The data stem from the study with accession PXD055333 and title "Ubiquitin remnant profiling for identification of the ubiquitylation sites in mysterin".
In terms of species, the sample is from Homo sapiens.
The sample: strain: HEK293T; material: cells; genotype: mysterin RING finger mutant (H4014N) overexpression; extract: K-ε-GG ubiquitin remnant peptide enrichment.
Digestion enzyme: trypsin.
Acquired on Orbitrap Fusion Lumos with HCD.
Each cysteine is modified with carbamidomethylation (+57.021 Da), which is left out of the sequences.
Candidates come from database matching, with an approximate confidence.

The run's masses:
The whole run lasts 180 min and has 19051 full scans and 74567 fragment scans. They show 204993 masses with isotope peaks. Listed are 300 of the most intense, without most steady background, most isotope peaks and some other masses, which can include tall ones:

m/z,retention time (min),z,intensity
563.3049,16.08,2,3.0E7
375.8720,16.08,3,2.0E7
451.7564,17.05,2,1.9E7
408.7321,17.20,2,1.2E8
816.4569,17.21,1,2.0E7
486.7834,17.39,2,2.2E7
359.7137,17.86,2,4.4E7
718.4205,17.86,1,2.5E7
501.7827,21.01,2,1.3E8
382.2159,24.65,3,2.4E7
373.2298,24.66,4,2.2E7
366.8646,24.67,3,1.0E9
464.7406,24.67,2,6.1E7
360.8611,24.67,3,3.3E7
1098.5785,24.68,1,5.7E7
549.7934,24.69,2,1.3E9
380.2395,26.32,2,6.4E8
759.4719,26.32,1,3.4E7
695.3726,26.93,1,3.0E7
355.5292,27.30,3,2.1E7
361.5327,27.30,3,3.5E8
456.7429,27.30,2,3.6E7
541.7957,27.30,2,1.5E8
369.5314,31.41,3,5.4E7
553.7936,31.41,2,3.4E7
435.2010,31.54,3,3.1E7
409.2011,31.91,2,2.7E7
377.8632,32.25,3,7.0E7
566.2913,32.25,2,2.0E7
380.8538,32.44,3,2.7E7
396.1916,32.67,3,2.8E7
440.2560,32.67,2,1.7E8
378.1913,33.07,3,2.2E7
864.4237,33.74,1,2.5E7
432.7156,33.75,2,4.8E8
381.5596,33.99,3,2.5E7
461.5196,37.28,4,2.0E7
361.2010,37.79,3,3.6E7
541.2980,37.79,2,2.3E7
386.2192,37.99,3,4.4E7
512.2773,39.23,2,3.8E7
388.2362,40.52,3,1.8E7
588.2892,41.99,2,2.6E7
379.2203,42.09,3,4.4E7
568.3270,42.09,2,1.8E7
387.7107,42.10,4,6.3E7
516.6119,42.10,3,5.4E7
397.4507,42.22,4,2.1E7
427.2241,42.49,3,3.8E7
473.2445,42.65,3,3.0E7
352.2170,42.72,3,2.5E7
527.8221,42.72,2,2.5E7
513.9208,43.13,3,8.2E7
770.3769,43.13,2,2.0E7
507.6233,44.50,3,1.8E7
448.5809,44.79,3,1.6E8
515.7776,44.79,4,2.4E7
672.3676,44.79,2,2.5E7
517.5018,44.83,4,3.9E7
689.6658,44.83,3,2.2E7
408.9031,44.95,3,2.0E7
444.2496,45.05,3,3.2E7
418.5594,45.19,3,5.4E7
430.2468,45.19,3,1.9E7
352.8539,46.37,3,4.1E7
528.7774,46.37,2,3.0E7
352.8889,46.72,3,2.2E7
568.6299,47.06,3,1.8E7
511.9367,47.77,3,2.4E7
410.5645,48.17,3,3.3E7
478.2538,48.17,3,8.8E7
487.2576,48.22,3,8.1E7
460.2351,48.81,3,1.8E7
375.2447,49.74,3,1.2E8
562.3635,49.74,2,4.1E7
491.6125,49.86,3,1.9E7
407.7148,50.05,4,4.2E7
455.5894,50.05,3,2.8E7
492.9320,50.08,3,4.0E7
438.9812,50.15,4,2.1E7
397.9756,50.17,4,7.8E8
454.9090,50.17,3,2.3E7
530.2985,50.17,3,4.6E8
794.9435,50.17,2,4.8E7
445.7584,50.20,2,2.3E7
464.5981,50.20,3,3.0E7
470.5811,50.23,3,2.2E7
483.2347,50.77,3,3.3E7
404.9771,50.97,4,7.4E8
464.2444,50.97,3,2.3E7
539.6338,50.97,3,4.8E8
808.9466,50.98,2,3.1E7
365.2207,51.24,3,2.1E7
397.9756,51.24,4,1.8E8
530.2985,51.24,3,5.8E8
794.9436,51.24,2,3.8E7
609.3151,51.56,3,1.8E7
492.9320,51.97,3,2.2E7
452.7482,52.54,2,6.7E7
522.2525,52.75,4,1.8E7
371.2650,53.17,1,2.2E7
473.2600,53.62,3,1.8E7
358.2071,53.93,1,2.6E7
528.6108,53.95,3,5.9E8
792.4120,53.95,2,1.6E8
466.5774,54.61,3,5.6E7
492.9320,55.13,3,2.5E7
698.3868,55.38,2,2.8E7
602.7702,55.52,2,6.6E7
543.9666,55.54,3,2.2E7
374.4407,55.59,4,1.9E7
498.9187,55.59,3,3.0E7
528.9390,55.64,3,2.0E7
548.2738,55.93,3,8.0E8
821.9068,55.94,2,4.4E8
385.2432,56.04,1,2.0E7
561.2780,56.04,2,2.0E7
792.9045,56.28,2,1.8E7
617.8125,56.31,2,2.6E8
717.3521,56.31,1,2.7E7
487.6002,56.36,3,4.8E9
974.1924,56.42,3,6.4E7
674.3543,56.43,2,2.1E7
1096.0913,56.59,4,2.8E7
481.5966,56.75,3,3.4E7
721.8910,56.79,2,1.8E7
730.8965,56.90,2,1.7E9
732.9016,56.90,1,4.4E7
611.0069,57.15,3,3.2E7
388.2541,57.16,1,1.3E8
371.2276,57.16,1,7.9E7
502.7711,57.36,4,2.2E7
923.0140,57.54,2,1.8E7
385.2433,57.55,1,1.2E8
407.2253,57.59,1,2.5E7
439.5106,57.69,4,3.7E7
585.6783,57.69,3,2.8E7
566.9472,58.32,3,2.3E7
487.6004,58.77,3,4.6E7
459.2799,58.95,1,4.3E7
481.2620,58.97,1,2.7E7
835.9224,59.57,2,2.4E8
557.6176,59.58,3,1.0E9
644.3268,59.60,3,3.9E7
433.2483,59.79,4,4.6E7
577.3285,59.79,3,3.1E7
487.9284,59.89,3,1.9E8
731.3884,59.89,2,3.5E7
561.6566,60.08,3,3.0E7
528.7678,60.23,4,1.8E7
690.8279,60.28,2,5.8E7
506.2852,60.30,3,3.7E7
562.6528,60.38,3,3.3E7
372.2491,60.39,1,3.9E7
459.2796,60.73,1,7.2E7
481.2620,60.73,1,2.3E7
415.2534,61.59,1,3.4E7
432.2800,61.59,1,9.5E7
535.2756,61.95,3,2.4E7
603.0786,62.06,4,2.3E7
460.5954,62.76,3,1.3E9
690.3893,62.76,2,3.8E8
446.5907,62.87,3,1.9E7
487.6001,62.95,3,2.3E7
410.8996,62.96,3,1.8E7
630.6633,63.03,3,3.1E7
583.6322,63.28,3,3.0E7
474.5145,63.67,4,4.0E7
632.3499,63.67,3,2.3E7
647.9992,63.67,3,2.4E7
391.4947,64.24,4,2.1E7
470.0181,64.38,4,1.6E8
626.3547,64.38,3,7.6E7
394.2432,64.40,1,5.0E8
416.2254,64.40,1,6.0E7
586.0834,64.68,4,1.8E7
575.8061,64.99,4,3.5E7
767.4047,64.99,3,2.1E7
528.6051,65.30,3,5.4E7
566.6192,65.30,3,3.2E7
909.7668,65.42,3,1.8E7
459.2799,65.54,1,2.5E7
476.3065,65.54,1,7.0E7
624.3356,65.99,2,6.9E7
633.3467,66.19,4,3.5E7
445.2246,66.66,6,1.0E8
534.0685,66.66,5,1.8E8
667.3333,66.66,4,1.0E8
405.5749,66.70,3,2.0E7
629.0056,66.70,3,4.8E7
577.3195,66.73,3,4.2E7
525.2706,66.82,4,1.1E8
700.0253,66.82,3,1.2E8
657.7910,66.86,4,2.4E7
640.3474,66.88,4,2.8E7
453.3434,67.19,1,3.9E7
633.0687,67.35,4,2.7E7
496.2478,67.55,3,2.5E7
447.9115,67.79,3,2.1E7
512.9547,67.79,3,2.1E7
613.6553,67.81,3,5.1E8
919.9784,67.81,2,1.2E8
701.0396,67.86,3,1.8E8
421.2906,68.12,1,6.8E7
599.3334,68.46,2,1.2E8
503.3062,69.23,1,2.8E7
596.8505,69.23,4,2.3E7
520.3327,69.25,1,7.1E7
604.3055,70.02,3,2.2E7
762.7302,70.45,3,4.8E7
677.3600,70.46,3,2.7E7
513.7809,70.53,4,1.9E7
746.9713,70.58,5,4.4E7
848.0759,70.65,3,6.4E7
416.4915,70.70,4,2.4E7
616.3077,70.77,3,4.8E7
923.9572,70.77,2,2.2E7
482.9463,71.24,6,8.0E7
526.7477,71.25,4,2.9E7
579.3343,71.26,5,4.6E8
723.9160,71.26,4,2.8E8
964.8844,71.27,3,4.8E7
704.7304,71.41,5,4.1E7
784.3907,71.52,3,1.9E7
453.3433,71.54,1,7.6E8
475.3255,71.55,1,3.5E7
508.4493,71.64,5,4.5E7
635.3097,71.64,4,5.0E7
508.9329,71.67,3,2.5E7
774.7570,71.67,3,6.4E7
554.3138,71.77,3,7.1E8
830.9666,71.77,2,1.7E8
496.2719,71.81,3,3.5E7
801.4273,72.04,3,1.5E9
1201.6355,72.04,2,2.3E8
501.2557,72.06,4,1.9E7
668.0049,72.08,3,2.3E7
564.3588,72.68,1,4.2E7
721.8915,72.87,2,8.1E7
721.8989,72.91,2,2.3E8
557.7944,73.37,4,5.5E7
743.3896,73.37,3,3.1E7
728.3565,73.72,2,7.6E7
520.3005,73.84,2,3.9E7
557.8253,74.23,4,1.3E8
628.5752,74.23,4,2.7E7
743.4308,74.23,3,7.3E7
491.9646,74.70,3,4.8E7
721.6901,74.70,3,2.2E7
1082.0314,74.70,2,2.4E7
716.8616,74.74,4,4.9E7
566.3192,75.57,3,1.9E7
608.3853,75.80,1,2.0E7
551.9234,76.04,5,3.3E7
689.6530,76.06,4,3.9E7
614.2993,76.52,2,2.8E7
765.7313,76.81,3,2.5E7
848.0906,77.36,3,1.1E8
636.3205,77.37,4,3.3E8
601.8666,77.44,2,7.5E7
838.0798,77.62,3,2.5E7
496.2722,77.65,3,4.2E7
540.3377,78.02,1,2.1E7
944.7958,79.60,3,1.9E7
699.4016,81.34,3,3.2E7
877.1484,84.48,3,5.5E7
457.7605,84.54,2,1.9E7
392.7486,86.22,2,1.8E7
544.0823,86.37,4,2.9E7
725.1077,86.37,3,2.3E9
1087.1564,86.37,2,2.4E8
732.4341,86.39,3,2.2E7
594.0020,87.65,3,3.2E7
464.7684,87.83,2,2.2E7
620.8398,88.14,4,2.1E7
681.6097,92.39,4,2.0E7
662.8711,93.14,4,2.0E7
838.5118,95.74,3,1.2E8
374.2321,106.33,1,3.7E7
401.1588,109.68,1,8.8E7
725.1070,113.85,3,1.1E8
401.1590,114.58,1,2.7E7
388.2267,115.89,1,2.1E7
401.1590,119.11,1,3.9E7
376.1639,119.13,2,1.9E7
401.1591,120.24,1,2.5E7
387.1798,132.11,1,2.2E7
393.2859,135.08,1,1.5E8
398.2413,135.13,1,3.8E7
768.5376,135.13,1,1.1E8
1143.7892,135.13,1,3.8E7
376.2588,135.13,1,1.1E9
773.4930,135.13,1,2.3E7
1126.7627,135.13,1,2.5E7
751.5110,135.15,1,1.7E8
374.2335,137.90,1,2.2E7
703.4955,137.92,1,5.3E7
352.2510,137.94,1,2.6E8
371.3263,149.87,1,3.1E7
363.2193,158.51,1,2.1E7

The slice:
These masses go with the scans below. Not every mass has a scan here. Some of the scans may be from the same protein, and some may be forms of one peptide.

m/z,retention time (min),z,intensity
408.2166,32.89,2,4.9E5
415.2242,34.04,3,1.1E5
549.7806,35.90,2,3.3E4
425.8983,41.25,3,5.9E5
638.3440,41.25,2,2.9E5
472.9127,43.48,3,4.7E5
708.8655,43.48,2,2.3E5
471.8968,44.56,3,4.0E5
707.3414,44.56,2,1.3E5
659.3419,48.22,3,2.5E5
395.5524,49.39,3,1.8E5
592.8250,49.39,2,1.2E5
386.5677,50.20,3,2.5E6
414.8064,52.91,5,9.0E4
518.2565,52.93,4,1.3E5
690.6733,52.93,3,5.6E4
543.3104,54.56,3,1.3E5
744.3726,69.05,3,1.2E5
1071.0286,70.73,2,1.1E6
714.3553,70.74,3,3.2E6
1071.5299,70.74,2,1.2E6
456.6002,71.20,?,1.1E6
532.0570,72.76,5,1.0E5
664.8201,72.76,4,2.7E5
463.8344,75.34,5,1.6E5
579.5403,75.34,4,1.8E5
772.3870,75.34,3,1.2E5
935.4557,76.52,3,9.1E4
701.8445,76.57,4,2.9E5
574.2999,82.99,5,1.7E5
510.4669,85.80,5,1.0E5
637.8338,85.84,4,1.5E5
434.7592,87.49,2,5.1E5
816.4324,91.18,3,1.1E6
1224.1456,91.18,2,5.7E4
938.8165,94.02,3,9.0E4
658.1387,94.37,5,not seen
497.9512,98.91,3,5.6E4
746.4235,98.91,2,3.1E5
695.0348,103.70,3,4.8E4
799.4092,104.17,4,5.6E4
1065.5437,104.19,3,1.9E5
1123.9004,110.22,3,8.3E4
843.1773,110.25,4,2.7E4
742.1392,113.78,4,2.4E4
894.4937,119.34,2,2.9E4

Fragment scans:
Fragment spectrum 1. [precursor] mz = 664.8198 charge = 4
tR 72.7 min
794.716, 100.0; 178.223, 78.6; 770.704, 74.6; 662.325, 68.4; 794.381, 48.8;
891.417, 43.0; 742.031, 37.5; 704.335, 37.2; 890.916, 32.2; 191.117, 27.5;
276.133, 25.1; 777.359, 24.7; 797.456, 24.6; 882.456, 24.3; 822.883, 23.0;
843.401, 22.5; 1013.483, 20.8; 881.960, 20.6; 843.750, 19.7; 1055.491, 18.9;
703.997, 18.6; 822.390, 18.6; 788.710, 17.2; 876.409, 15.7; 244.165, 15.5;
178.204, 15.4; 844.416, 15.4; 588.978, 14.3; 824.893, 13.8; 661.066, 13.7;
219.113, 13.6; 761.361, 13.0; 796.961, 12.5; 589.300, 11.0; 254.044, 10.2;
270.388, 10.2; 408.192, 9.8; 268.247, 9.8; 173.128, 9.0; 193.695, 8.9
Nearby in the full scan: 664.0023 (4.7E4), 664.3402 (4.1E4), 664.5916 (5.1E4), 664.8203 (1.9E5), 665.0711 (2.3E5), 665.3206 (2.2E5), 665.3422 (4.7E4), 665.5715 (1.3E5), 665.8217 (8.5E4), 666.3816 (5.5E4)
Candidate: GAFASLSELHCDK(+114.04)LHVDPENFR
Reliability: 90%
Protein: Hemoglobin fetal subunit beta (P02081, Bos taurus) (or a close relative), a common contaminant
Fragment matches:
mz,ion
662.325,y5
777.359,y6
876.409,y7
1013.483,y8
1055.491,y16 2+
703.997,y16 3+
770.704,y18 3+
794.381,y19 3+
843.401,y20 3+
276.133,b3
822.390,b14 2+
890.916,b15 2+
704.335,y16 3+ iso1
794.716,y19 3+ iso1
891.417,b15 2+ iso1

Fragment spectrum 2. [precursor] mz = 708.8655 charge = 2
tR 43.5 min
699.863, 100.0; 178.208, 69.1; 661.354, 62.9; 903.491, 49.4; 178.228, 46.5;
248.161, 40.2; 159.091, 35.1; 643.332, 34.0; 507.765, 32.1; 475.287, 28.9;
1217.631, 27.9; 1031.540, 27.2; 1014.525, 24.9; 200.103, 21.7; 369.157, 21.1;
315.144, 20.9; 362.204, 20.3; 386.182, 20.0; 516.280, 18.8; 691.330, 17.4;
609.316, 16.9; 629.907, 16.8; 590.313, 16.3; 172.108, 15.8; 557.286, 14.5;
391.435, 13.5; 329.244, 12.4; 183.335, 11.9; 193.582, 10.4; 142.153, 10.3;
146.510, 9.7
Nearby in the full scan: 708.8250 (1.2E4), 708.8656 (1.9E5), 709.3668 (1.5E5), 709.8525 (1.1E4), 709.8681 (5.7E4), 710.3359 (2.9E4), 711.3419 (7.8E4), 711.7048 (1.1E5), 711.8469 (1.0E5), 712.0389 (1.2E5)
Candidate: QAWQK(+114.04)ADINTK
Reliability: 99%
Protein: Large ribosomal subunit protein eL14 (RPL14, P50914)
Fragment matches:
mz,ion
248.161,y2
362.204,y3
475.287,y4
590.313,y5
661.354,y6
903.491,y7
1031.540,y8
516.280,y8 2+
1217.631,y9
609.316,y9 2+
200.103,b2
386.182,b3
643.332,y6-H2O
1014.525,y8-NH3
507.765,y8-NH3 2+
369.157,b3-NH3
172.108,a2
699.863,p-H2O 2+
315.144,internal WQ
557.286,internal WQK(+114.04)
159.091,imm(W)

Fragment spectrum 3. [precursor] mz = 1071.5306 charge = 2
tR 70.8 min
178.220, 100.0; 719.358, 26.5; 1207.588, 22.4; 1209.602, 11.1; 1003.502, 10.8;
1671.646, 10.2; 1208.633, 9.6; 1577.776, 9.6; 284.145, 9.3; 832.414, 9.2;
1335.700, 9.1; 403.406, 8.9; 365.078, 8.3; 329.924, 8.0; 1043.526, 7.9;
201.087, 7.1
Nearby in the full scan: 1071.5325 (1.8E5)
Candidate: AEVYTK(+114.04)QGFGNLPICMAK with an M+1 precursor
Reliability: 90%
Protein: C-1-tetrahydrofolate synthase, cytoplasmic (MTHFD1, P11586)
Fragment matches:
mz,ion
719.358,y6
1003.502,y9
1207.588,y11
1577.776,y13
201.087,b2

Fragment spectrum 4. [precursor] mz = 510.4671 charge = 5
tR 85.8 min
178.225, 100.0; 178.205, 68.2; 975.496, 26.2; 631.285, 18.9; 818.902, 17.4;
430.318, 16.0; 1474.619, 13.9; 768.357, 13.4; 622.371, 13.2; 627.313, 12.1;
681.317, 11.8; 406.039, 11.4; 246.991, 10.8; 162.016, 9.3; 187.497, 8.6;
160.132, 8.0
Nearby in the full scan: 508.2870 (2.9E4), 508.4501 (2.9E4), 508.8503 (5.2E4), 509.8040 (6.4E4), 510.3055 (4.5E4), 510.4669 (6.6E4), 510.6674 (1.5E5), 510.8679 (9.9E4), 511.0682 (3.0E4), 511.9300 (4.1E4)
Candidate: LGVDTIAK(+114.04)YLDNIHLHPEEEK
Reliability: 60%
Other contenders: none of these [40%]
Protein: UBX domain-containing protein 6 (UBXN6, Q9BZV1), if the peptide is right
Fragment matches:
mz,ion
631.285,y5
768.357,y6
818.902,y13 2+
975.496,y15 2+

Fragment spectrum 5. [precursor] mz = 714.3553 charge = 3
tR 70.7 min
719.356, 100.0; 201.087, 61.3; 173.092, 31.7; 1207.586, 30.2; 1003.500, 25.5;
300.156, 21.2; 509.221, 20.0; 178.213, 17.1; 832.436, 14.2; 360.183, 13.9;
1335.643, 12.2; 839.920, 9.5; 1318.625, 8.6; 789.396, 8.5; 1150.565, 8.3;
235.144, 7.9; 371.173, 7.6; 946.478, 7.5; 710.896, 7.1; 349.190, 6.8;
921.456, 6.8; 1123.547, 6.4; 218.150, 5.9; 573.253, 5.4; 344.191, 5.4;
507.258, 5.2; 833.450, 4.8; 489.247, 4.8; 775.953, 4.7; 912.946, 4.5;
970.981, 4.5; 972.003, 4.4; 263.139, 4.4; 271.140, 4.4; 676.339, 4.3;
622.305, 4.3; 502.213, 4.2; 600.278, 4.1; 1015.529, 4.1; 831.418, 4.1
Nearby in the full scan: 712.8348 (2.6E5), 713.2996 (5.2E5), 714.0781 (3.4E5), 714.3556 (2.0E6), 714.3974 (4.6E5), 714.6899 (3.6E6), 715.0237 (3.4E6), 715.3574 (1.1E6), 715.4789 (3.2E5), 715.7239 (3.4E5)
Candidate: AEVYTK(+114.04)QGFGNLPICMAK
Reliability: 99%
Protein: C-1-tetrahydrofolate synthase, cytoplasmic (MTHFD1, P11586)
Fragment matches:
mz,ion
218.150,y2
349.190,y3
509.221,y4
622.305,y5
719.356,y6
360.183,y6 2+
832.436,y7
946.478,y8
1003.500,y9
1150.565,y10
1207.586,y11
1335.643,y12
789.396,y13 2+
839.920,y14 2+
921.456,y15 2+
970.981,y16 2+
201.087,b2
300.156,b3
1318.625,y12-NH3
831.418,y14-NH3 2+
912.946,y15-NH3 2+
173.092,a2
235.144,internal VY-CO
263.139,internal VY
344.191,internal TK(+114.04)
371.173,internal PIC
489.247,internal YTK(+114.04)-H2O
502.213,internal PICM
507.258,internal YTK(+114.04)
573.253,internal PICMA

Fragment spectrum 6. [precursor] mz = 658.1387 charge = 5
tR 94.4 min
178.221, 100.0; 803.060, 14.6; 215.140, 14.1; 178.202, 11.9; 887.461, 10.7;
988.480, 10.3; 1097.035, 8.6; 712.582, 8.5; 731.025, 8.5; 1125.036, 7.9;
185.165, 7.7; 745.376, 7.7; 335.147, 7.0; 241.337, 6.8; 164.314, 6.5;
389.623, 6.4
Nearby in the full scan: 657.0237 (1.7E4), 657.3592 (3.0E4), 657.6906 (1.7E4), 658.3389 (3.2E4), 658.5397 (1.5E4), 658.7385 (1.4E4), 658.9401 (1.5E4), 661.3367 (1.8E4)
Candidate: unassigned

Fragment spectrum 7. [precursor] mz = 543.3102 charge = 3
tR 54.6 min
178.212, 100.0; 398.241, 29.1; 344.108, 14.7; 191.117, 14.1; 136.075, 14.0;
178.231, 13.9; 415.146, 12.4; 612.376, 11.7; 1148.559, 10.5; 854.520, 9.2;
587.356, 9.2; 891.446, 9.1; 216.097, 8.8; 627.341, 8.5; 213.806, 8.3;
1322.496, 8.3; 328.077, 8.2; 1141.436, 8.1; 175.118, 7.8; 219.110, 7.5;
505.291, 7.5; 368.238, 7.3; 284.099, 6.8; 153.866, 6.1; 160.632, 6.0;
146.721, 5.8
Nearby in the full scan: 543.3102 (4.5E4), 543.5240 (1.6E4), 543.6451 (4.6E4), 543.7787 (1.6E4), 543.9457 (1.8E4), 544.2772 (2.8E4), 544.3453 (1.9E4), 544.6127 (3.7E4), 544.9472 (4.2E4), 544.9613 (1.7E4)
Candidate: KGEAAAVFK(+114.04)TLPGPK
Reliability: 80%
Other contenders: K(+114.04)GEAAAVFKTLPGPK [5%]; none of these [15%]
Same sequence; the site is what is uncertain.
Protein: BBSome complex member BBS7 (BBS7, Q8IWZ6)
Fragment matches, taking the likeliest candidate:
mz,ion
398.241,y4
612.376,y6
854.520,y7
627.341,b7

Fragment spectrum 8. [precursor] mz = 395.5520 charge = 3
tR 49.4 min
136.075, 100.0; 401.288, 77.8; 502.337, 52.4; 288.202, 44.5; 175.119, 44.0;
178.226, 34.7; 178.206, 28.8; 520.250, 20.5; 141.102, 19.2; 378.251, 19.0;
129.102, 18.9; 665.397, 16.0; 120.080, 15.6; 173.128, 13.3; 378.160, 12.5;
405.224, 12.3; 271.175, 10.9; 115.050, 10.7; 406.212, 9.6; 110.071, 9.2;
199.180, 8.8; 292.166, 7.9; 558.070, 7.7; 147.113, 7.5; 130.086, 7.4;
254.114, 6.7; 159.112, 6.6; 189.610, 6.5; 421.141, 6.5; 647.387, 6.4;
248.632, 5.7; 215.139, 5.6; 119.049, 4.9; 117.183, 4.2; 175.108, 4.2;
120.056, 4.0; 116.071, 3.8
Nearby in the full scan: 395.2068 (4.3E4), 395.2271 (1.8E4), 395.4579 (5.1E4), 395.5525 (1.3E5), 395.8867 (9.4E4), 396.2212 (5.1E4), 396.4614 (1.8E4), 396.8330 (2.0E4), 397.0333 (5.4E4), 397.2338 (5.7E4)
Candidate: K(+114.04)YNYTLLR
Reliability: 99%
Protein: UBX domain-containing protein 6 (UBXN6, Q9BZV1)
Fragment matches:
mz,ion
175.119,y1
288.202,y2
401.288,y3
502.337,y4
665.397,y5
406.212,b2
520.250,b3
271.175,y2-NH3
647.387,y5-H2O
215.139,internal TL
136.075,imm(Y)

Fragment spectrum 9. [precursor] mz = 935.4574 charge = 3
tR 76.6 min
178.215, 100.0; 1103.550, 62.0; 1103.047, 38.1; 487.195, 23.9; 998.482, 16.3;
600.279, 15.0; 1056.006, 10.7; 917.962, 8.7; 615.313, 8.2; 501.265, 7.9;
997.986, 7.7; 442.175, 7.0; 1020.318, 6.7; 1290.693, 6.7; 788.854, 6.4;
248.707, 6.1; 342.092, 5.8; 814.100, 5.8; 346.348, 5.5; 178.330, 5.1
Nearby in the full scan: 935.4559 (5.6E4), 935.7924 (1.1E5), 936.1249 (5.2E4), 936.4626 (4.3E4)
Candidate: (-17.03)-QGFGNLPICMAK(+114.04)THLSLSHNPEQK
Reliability: 85%
Other contenders: none of these [15%]
Protein: C-1-tetrahydrofolate synthase, cytoplasmic (MTHFD1, P11586)
Fragment matches:
mz,ion
501.265,y4
615.313,y5
917.962,y15 2+
997.986,y16 2+
1103.047,y18 2+
487.195,b5
600.279,b6
998.482,y16 2+ iso1
1103.550,y18 2+ iso1

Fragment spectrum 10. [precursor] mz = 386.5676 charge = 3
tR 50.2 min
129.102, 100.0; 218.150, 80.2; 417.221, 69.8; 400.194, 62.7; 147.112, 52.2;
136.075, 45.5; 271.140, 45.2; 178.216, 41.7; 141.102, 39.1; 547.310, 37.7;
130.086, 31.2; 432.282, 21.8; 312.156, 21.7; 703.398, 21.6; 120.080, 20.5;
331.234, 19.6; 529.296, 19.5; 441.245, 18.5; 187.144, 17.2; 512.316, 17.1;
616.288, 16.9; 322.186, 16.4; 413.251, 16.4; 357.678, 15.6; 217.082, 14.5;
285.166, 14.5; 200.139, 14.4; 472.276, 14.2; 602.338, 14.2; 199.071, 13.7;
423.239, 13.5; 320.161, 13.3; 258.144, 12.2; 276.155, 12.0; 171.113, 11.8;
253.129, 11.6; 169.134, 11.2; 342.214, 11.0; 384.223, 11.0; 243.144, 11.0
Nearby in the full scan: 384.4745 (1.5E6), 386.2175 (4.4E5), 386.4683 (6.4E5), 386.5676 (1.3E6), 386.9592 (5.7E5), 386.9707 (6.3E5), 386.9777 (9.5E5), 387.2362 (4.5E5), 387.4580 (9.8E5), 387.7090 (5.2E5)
Candidate: VK(+114.04)LGVDTIAK
Reliability: 99%
Protein: UBX domain-containing protein 6 (UBXN6, Q9BZV1)
Fragment matches:
mz,ion
147.112,y1
218.150,y2
331.234,y3
432.282,y4
547.310,y5
703.398,y7
342.214,b2
512.316,b4
129.102,y1-H2O
130.086,y1-NH3
200.139,y2-H2O
529.296,y5-H2O
413.251,internal K(+114.04)LG

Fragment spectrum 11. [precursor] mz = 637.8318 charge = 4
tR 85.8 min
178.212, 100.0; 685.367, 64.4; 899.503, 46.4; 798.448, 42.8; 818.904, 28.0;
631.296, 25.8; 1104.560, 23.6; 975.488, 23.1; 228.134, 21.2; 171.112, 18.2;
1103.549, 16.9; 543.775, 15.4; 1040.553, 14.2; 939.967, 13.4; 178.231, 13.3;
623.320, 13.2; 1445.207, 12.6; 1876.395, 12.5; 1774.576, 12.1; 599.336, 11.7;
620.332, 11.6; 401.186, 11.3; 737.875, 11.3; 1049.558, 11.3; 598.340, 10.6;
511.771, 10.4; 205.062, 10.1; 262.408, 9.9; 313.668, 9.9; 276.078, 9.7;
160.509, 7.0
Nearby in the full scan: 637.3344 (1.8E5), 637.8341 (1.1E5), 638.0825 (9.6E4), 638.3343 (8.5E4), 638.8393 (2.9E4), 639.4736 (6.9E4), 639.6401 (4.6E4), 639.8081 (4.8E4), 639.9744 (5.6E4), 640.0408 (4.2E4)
Candidate: LGVDTIAK(+114.04)YLDNIHLHPEEEK
Reliability: 90%
Protein: UBX domain-containing protein 6 (UBXN6, Q9BZV1)
Fragment matches:
mz,ion
631.296,y5
623.320,y10 2+
818.904,y13 2+
939.967,y14 2+
975.488,y15 2+
171.112,b2
599.336,b6
Probably co-isolated: GLGM(+15.99)TLSYLFR (2+, m/z 637.33): b3 228.134, y5 685.367, y6 798.448, y7 899.503, y9 1103.549

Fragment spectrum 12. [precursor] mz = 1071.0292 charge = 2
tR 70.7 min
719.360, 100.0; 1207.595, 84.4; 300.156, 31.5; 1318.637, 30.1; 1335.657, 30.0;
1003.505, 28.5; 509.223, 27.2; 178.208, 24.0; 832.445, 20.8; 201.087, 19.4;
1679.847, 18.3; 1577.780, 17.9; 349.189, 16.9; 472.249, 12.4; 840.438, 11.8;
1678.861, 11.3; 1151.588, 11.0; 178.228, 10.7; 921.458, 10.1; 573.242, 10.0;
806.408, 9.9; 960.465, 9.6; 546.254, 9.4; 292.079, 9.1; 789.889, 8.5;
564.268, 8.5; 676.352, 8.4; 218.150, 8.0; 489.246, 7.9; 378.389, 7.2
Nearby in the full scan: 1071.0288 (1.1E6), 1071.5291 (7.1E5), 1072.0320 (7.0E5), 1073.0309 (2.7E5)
The same neutral mass as scan 5, in a different charge state and at about the same time. The peaks in common include that scan's y3, y4, y6, y7, y9, y11, y12 and y15 2+.
Candidate: AEVYTK(+114.04)QGFGNLPICMAK
Reliability: 99%
Protein: C-1-tetrahydrofolate synthase, cytoplasmic (MTHFD1, P11586)
Fragment matches:
mz,ion
218.150,y2
349.189,y3
509.223,y4
719.360,y6
832.445,y7
1003.505,y9
1207.595,y11
1335.657,y12
1577.780,y13
1678.861,y14
921.458,y15 2+
201.087,b2
300.156,b3
564.268,b5
806.408,b6
1318.637,y12-NH3
546.254,b5-H2O
292.079,internal CM
472.249,internal TK(+114.04)Q

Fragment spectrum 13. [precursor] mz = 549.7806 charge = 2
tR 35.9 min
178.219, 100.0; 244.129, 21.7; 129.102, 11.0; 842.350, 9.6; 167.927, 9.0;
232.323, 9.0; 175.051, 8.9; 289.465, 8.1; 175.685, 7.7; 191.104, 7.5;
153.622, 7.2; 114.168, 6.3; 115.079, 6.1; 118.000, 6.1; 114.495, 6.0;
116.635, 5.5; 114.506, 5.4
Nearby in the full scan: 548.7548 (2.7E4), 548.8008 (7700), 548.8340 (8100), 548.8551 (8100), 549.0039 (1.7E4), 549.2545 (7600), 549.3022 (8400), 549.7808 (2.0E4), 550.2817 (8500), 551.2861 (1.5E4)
Candidate: KDIHEETAR
Reliability: 35%
Other contenders: none of these [65%]
Protein: Coiled-coil domain-containing protein 39 (CCDC39, Q9UFE4), if the peptide is right
Fragment matches:
mz,ion
244.129,b2

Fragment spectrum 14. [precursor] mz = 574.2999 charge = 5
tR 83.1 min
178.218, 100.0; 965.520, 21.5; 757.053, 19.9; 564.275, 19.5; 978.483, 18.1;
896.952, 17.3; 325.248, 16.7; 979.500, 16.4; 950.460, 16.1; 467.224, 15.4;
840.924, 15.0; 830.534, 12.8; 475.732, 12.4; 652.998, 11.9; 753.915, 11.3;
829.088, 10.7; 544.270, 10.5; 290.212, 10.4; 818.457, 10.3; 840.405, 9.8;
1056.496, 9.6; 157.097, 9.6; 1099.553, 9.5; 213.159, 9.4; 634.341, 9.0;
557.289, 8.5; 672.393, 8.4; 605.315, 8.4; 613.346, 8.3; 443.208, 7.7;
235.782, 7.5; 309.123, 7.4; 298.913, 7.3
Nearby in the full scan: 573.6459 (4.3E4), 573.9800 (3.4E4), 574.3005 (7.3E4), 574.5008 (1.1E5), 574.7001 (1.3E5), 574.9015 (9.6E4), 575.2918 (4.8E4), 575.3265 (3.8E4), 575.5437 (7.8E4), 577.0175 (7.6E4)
Against scan 11, the neutral mass is about 319.17 Da heavier. Moved by the same mass, divided by the ion's charge: scan 11's y5 to 950.460 (y7 here), y13 2+ to 978.483 (y15 2+ here), y14 2+ to 1099.553 (y16 2+ here).
Candidate: LGVDTIAK(+114.04)YLDNIHLHPEEEKYR
Reliability: 90%
Protein: UBX domain-containing protein 6 (UBXN6, Q9BZV1)
Fragment matches:
mz,ion
950.460,y7
475.732,y7 2+
840.405,y13 2+
896.952,y14 2+
978.483,y15 2+
1099.553,y16 2+
757.053,y17 3+
467.224,y7-NH3 2+

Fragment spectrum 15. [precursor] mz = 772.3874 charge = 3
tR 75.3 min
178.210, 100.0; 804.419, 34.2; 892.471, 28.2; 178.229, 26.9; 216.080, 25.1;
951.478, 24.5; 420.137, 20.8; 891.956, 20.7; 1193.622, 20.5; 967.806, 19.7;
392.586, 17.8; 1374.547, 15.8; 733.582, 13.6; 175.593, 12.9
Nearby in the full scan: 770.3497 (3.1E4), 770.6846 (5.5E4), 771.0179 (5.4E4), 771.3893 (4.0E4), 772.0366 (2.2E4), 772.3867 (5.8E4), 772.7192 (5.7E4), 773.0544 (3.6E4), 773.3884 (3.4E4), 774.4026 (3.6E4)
Candidate: CMQLTDFILK(+114.04)FPHSAHQK
Reliability: 90%
Protein: Large ribosomal subunit protein eL14 (RPL14, P50914)
Fragment matches:
mz,ion
804.419,y7
951.478,y8
1193.622,y9
891.956,y14 2+
420.137,b3

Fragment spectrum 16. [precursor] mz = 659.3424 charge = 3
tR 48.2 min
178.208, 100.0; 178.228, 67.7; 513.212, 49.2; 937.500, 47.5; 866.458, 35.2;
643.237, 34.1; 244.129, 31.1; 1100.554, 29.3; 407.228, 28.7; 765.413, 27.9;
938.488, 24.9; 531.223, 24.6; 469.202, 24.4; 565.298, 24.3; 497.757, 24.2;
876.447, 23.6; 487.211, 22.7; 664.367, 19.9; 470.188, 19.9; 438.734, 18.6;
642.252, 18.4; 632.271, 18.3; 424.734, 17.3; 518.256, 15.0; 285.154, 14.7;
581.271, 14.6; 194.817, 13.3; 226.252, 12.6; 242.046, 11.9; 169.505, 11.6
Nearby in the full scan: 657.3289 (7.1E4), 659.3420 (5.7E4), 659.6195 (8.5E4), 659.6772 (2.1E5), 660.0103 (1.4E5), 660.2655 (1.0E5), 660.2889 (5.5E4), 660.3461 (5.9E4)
Candidate: K(+114.04)YEKNVYATTVGTPYK
Reliability: 60%
Other contenders: KYEK(+114.04)NVYATTVGTPYK [30%]
Same sequence; the site is what is uncertain.
Protein: Golgin subfamily A member 4 (GOLGA4, Q13439)
Fragment matches, taking the likeliest candidate:
mz,ion
407.228,y3
565.298,y5
664.367,y6
765.413,y7
866.458,y8
937.500,y9
1100.554,y10
876.447,b6
438.734,b6 2+
424.734,y8-H2O 2+

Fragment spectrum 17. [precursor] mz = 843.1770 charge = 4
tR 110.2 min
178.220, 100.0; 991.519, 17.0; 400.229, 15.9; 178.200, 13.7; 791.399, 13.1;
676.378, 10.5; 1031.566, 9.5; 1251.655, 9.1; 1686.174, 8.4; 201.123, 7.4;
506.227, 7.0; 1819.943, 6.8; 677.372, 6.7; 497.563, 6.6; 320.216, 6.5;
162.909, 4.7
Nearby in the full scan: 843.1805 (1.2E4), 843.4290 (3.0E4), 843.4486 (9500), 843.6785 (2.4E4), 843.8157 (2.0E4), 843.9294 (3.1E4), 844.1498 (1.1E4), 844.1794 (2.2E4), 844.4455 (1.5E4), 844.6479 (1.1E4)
Candidate: NLYDIGEQLDSEDLASLK(+114.04)FLSLDYIPQR
Reliability: 60%
Other contenders: none of these [40%]
Protein: Caspase-8 (CASP8, Q14790), if the peptide is right
Fragment matches:
mz,ion
400.229,y3
676.378,y5
791.399,y6
991.519,y8
1251.655,y10
506.227,b4

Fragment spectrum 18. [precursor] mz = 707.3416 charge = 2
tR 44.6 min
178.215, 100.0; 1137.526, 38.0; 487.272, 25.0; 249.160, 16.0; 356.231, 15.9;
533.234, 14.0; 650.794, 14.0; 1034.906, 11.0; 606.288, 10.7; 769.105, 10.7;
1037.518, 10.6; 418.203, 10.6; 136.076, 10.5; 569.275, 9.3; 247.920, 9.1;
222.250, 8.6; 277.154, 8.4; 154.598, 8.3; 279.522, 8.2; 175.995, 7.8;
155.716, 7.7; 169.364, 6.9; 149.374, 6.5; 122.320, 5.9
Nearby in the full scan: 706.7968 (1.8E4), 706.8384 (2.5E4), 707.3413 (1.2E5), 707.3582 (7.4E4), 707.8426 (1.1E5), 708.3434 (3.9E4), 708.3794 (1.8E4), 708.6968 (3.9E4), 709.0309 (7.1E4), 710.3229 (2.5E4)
Candidate: IYTFNK(+114.04)DQDR
Reliability: 90%
Protein: UBX domain-containing protein 6 (UBXN6, Q9BZV1)
Fragment matches:
mz,ion
418.203,y3
533.234,y4
1137.526,y8
569.275,y8 2+
650.794,y9 2+
277.154,b2
249.160,a2
136.076,imm(Y)

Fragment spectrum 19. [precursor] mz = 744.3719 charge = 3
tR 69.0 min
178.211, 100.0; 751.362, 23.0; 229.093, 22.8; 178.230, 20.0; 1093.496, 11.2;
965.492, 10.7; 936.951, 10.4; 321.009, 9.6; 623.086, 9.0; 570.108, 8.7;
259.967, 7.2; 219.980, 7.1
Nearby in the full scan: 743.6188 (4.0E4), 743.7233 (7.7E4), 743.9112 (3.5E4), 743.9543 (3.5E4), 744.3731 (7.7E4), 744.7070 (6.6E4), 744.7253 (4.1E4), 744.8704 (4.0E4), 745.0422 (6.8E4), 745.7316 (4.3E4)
Candidate: NNIQAK(+114.04)QNLENVFDDVQK
Reliability: 60%
Other contenders: none of these [40%]
Protein: Golgin subfamily A member 4 (GOLGA4, Q13439), if the peptide is right
Fragment matches:
mz,ion
751.362,y6
1093.496,y9
229.093,b2
936.951,y15-NH3 2+

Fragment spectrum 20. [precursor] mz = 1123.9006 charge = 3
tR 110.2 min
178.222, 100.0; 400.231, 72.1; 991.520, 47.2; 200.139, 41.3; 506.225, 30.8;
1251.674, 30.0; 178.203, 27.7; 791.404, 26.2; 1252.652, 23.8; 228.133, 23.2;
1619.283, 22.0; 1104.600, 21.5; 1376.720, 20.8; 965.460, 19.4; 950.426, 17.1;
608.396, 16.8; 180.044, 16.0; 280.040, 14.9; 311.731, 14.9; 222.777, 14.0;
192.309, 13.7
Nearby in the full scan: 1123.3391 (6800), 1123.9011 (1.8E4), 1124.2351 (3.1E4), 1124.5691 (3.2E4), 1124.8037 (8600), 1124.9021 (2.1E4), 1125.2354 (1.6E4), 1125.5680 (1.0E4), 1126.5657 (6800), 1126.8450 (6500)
Candidate: NLYDIGEQLDSEDLASLK(+114.04)FLSLDYIPQR
Reliability: 90%
Protein: Caspase-8 (CASP8, Q14790)
Fragment matches:
mz,ion
400.231,y3
791.404,y6
991.520,y8
1104.600,y9
1251.674,y10
228.133,b2
506.225,b4
200.139,a2

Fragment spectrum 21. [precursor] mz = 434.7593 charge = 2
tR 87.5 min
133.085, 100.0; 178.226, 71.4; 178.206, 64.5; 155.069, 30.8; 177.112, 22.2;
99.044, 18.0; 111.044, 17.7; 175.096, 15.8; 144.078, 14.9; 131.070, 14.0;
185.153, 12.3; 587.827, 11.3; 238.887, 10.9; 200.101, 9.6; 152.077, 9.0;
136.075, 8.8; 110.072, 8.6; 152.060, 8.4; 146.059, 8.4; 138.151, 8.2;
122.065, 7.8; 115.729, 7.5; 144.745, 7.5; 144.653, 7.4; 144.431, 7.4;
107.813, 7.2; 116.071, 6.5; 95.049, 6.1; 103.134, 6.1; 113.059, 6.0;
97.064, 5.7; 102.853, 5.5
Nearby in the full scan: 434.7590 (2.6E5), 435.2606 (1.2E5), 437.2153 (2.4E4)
Candidate: unidentified

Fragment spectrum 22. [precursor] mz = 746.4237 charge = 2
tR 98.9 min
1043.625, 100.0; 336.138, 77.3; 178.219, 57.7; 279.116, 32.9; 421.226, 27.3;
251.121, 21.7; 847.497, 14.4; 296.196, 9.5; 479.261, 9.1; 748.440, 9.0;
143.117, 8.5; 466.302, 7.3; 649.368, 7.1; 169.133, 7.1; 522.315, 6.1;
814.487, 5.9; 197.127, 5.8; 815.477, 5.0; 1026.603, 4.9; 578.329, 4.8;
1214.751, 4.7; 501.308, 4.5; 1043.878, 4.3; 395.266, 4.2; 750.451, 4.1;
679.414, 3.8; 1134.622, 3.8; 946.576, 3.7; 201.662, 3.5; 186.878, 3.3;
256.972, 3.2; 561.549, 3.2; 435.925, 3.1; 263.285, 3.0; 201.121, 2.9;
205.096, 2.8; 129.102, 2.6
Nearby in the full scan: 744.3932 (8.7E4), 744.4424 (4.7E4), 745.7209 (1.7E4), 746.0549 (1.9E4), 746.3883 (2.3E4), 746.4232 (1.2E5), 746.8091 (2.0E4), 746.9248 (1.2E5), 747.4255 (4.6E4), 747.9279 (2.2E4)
Candidate: MFGIPVVVAVNAFK
Reliability: 99%
Protein: C-1-tetrahydrofolate synthase, cytoplasmic (MTHFD1, P11586)
Fragment matches:
mz,ion
479.261,y4
578.329,y5
649.368,y6
748.440,y7
847.497,y8
946.576,y9
1043.625,y10
522.315,y10 2+
279.116,b2
336.138,b3
129.102,y1-H2O
1026.603,y10-NH3
251.121,a2
169.133,internal PV-CO
197.127,internal PV
205.096,internal FG
296.196,internal PVV
395.266,internal PVVV
466.302,internal PVVVA

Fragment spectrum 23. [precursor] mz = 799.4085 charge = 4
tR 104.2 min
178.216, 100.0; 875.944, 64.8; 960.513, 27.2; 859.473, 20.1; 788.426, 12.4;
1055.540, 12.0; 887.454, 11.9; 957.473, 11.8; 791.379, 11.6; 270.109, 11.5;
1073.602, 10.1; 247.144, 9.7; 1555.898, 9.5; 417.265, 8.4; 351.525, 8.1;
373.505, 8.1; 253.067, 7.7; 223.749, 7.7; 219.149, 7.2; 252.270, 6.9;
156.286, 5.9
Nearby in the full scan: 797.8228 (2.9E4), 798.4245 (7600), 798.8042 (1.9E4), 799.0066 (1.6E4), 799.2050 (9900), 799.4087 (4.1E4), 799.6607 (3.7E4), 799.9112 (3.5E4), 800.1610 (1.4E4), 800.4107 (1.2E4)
Candidate: VFQPSPLASQFELPGDFFNLTAEEIK(+114.04)R
Reliability: 90%
Protein: UBX domain-containing protein 6 (UBXN6, Q9BZV1)
Fragment matches:
mz,ion
417.265,y2
788.426,y5
859.473,y6
960.513,y7
1073.602,y8
875.944,y14 2+
247.144,b2
1055.540,b10
219.149,a2
270.109,internal PGD

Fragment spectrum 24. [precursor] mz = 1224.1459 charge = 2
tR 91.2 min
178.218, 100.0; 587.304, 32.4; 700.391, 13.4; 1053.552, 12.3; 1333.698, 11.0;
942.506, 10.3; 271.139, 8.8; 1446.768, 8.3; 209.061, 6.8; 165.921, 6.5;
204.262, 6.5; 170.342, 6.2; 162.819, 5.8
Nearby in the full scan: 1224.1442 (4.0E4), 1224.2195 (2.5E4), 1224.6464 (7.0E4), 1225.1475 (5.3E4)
Candidate: AAQAPSSFQLLYDLK(+114.04)LPVEDK
Reliability: 90%
Protein: C-1-tetrahydrofolate synthase, cytoplasmic (MTHFD1, P11586)
Fragment matches:
mz,ion
587.304,y5
700.391,y6
1333.698,y10
1446.768,y11
1053.552,y17 2+
271.139,b3

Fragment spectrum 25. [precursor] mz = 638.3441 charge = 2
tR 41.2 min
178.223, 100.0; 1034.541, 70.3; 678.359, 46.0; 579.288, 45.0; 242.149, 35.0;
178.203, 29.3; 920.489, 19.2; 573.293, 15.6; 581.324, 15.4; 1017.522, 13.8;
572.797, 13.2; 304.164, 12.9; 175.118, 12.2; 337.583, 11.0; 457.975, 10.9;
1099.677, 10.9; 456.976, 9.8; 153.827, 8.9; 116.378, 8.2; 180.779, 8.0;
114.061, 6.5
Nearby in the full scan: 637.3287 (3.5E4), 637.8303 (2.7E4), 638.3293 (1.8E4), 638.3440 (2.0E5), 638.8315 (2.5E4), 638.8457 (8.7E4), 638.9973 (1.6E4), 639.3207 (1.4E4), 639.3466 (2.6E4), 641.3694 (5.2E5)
Candidate: LQNK(+114.04)VFQER
Reliability: 99%
Protein: UBX domain-containing protein 6 (UBXN6, Q9BZV1)
Fragment matches:
mz,ion
175.118,y1
304.164,y2
579.288,y4
678.359,y5
920.489,y6
1034.541,y7
242.149,b2
1017.522,y7-NH3
572.797,y8-H2O 2+
573.293,y8-NH3 2+

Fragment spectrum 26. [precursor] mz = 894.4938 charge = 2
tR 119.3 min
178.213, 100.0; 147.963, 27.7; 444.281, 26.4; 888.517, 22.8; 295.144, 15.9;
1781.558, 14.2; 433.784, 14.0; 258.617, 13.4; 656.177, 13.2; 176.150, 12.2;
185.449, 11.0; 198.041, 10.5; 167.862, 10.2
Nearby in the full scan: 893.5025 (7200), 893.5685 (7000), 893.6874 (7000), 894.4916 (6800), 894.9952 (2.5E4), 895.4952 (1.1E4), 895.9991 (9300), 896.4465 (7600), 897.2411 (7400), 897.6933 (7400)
Candidate: FFMLLTFPLSFPISK
Reliability: 60%
Other contenders: none of these [40%]
Protein: Metal transporter CNNM4 (CNNM4, Q6P4Q7), if the peptide is right
Fragment matches:
mz,ion
444.281,y4
888.517,y8
295.144,b2

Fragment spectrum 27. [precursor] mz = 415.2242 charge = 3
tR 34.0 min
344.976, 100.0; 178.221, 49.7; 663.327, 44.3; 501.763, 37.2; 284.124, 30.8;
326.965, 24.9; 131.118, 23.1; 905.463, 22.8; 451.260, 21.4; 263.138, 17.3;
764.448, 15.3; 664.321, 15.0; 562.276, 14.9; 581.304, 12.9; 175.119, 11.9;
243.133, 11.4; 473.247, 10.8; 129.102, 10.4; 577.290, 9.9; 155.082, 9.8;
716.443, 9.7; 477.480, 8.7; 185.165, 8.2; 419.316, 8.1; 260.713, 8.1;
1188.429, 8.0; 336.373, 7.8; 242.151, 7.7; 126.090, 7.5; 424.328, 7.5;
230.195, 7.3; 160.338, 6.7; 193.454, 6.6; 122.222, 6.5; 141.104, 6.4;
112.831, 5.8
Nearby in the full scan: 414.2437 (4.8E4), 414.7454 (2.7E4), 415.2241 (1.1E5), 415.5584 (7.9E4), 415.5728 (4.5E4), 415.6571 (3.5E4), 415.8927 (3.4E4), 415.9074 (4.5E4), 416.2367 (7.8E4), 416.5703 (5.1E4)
Candidate: IQPK(+114.04)TCQVR
Reliability: 99%
Protein: BBSome complex member BBS7 (BBS7, Q8IWZ6)
Fragment matches:
mz,ion
175.119,y1
562.276,y4
663.327,y5
905.463,y6
501.763,y7 2+
242.151,b2

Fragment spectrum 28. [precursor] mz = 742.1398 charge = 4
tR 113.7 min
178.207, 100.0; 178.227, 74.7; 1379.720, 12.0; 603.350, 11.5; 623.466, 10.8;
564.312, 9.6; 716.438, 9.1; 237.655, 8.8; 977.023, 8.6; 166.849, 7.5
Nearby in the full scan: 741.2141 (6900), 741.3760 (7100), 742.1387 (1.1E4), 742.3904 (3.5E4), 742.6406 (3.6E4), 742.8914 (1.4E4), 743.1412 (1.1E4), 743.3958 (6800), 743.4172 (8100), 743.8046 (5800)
Candidate: MFGIPVVVAVNAFK(+114.04)TDTESELDLISR
Reliability: 60%
Other contenders: none of these [40%]
Protein: C-1-tetrahydrofolate synthase, cytoplasmic (MTHFD1, P11586), if the peptide is right
Fragment matches:
mz,ion
603.350,y5
716.438,y6

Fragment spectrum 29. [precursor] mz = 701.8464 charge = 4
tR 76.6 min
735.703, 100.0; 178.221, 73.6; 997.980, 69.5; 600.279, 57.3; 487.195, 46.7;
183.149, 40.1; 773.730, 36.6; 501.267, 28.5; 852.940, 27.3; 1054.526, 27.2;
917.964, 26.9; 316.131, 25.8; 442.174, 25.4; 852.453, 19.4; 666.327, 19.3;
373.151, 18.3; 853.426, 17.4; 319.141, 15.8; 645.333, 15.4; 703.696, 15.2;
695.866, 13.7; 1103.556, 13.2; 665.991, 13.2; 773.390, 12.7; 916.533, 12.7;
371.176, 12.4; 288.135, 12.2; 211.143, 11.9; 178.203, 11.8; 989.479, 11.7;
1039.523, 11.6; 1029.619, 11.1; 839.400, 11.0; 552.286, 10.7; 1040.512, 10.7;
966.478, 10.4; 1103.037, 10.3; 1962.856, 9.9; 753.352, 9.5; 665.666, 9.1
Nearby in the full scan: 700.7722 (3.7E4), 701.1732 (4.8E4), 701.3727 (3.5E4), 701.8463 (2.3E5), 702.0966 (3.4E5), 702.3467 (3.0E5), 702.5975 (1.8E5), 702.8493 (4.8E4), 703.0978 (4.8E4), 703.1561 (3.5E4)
Same neutral mass as scan 9, at another charge and at about the same time. Recurring here: that scan's b5, b6, y4, y15 2+, y16 2+ and y18 2+.
Candidate: (-17.03)-QGFGNLPICMAK(+114.04)THLSLSHNPEQK
Reliability: 99%
Protein: C-1-tetrahydrofolate synthase, cytoplasmic (MTHFD1, P11586)
Fragment matches:
mz,ion
501.267,y4
839.400,y7
1039.523,y9
645.333,y11 2+
695.866,y12 2+
852.453,y14 2+
917.964,y15 2+
997.980,y16 2+
665.666,y16 3+
1054.526,y17 2+
1103.037,y18 2+
735.703,y18 3+
773.390,y19 3+
316.131,b3
373.151,b4
487.195,b5
600.279,b6
989.479,y16-NH3 2+
288.135,a3
183.149,internal LP-CO
211.143,internal LP
319.141,internal FGN
371.176,internal PIC
552.286,internal AK(+114.04)TH

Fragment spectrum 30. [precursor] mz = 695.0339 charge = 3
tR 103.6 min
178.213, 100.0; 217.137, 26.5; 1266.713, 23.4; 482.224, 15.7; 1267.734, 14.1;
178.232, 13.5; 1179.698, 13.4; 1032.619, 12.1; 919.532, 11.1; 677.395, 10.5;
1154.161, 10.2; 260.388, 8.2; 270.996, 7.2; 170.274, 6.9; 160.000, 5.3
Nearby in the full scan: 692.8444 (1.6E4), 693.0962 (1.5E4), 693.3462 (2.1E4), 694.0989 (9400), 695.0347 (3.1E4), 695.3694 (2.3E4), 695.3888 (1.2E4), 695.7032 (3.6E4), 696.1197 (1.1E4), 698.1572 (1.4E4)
Candidate: MLEESNLSFLK(+114.04)ELLFR
Reliability: 90%
Protein: Caspase-8 (CASP8, Q14790)
Fragment matches:
mz,ion
677.395,y5
919.532,y6
1032.619,y7
1266.713,y9
217.137,a2

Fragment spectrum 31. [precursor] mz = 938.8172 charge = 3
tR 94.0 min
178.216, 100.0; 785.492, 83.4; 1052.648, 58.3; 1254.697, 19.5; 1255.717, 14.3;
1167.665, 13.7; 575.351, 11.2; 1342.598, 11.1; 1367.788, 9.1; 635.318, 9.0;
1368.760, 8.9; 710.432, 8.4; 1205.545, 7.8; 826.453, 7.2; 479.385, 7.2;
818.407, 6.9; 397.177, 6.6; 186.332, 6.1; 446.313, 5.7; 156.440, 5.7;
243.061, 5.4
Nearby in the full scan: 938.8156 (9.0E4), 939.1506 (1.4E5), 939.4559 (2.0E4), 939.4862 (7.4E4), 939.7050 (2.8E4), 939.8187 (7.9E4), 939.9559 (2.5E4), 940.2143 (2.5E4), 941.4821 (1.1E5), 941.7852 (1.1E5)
Candidate: EGIDSECGPFIK(+114.04)LSDPGIPITVLSR
Reliability: 90%
Protein: Tyrosine-protein kinase JAK1 (JAK1, P23458)
Fragment matches:
mz,ion
575.351,y5
785.492,y7
1052.648,y10
1167.665,y11
1254.697,y12
1367.788,y13
397.177,b4-H2O

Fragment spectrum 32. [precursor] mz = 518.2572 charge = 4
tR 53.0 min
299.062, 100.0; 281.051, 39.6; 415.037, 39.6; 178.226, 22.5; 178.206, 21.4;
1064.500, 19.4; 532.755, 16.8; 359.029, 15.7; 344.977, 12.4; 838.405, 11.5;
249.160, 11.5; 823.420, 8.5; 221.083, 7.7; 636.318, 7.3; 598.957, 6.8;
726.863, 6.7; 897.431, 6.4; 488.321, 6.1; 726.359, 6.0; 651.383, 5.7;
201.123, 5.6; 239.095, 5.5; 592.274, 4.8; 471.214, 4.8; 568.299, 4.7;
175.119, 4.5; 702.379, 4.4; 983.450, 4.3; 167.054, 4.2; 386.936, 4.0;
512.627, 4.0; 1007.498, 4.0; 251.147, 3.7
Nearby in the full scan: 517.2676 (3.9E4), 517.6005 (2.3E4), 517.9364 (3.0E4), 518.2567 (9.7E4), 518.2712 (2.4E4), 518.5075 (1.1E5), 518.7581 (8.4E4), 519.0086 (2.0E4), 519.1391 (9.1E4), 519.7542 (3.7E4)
Candidate: YLDNIHLHPEEEK(+114.04)YR
Reliability: 90%
Protein: UBX domain-containing protein 6 (UBXN6, Q9BZV1)
Fragment matches:
mz,ion
175.119,y1
838.405,y5
1064.500,y7
532.755,y7 2+
726.359,y10 2+
897.431,y13 2+
636.318,y14 3+
592.274,y8-H2O 2+
249.160,a2
726.863,y10 2+ iso1

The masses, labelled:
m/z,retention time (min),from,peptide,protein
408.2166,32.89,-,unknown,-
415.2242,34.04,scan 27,IQPK(+114.04)TCQVR,BBS7
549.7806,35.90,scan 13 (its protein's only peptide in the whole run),KDIHEETAR (only a guess),"CCDC39, if the peptide is right (rests on one peptide)"
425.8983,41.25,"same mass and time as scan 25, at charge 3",LQNK(+114.04)VFQER,UBXN6
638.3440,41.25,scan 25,LQNK(+114.04)VFQER,UBXN6
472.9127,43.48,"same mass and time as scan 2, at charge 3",QAWQK(+114.04)ADINTK,RPL14
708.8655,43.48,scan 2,QAWQK(+114.04)ADINTK,RPL14
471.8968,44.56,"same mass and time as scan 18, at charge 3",IYTFNK(+114.04)DQDR,UBXN6
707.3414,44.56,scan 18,IYTFNK(+114.04)DQDR,UBXN6
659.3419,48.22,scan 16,K(+114.04)YEKNVYATTVGTPYK (site uncertain),GOLGA4
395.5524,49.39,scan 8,K(+114.04)YNYTLLR,UBXN6
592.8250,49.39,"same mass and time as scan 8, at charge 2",K(+114.04)YNYTLLR,UBXN6
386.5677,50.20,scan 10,VK(+114.04)LGVDTIAK,UBXN6
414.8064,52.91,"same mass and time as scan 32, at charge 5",YLDNIHLHPEEEK(+114.04)YR,UBXN6
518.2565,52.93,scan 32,YLDNIHLHPEEEK(+114.04)YR,UBXN6
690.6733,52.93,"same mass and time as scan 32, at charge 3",YLDNIHLHPEEEK(+114.04)YR,UBXN6
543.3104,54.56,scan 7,KGEAAAVFK(+114.04)TLPGPK (site uncertain),BBS7
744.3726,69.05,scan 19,NNIQAK(+114.04)QNLENVFDDVQK (uncertain),"GOLGA4, if the peptide is right"
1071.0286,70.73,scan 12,AEVYTK(+114.04)QGFGNLPICMAK,MTHFD1
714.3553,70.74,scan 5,AEVYTK(+114.04)QGFGNLPICMAK,MTHFD1
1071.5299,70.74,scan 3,AEVYTK(+114.04)QGFGNLPICMAK with an M+1 precursor,MTHFD1
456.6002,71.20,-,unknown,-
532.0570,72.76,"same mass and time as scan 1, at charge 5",GAFASLSELHCDK(+114.04)LHVDPENFR,"Hemoglobin fetal subunit beta (P02081) of Bos taurus (or a close relative), a contaminant"
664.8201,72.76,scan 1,GAFASLSELHCDK(+114.04)LHVDPENFR,"Hemoglobin fetal subunit beta (P02081) of Bos taurus (or a close relative), a contaminant"
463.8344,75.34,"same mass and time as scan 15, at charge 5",CMQLTDFILK(+114.04)FPHSAHQK,RPL14
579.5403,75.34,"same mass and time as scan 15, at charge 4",CMQLTDFILK(+114.04)FPHSAHQK,RPL14
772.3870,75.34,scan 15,CMQLTDFILK(+114.04)FPHSAHQK,RPL14
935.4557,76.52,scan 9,(-17.03)-QGFGNLPICMAK(+114.04)THLSLSHNPEQK,MTHFD1
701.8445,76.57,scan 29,(-17.03)-QGFGNLPICMAK(+114.04)THLSLSHNPEQK,MTHFD1
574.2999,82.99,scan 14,LGVDTIAK(+114.04)YLDNIHLHPEEEKYR,UBXN6
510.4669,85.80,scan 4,LGVDTIAK(+114.04)YLDNIHLHPEEEK (uncertain),"UBXN6, if the peptide is right"
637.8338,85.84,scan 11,LGVDTIAK(+114.04)YLDNIHLHPEEEK,UBXN6
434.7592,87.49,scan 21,unknown,-
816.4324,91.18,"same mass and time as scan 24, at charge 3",AAQAPSSFQLLYDLK(+114.04)LPVEDK,MTHFD1
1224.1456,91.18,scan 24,AAQAPSSFQLLYDLK(+114.04)LPVEDK,MTHFD1
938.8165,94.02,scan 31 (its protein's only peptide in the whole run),EGIDSECGPFIK(+114.04)LSDPGIPITVLSR,JAK1 (rests on one peptide)
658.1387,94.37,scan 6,unknown,-
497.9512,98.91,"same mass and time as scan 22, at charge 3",MFGIPVVVAVNAFK,MTHFD1
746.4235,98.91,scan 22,MFGIPVVVAVNAFK,MTHFD1
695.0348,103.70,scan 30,MLEESNLSFLK(+114.04)ELLFR,CASP8
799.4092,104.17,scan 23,VFQPSPLASQFELPGDFFNLTAEEIK(+114.04)R,UBXN6
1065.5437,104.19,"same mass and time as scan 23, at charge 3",VFQPSPLASQFELPGDFFNLTAEEIK(+114.04)R,UBXN6
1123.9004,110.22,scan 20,NLYDIGEQLDSEDLASLK(+114.04)FLSLDYIPQR,CASP8
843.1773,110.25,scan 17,NLYDIGEQLDSEDLASLK(+114.04)FLSLDYIPQR (uncertain),"CASP8, if the peptide is right"
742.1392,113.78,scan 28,MFGIPVVVAVNAFK(+114.04)TDTESELDLISR (uncertain),"MTHFD1, if the peptide is right"
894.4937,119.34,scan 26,FFMLLTFPLSFPISK (uncertain),"CNNM4, if the peptide is right"

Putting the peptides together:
- Scans 2 and 15: 2 peptides of Large ribosomal subunit protein eL14 (RPL14, P50914). These scans cover residues 54-71 and 75-85 of its 215 residues.
- Scans 3, 5, 9, 12, 22, 24 and 29: 4 peptides of C-1-tetrahydrofolate synthase, cytoplasmic (MTHFD1, P11586). These scans cover residues 747-760, 805-825 and 849-878 of its 935 residues. Scan 28 may belong here too.
- Scans 7 and 27: 2 peptides of BBSome complex member BBS7 (BBS7, Q8IWZ6). These scans cover residues 51-65 and 476-484 of its 715 residues.
- Scans 8, 10, 11, 14, 18, 23, 25 and 32: 8 peptides of UBX domain-containing protein 6 (UBXN6, Q9BZV1). These scans cover residues 161-195, 199-207, 276-302 and 333-340 of its 441 residues. Scan 4 may belong here too.
- Scans 20 and 30: 2 peptides of Caspase-8 (CASP8, Q14790). These scans cover residues 6-33 and 53-68 of its 479 residues. Scan 17 may belong here too.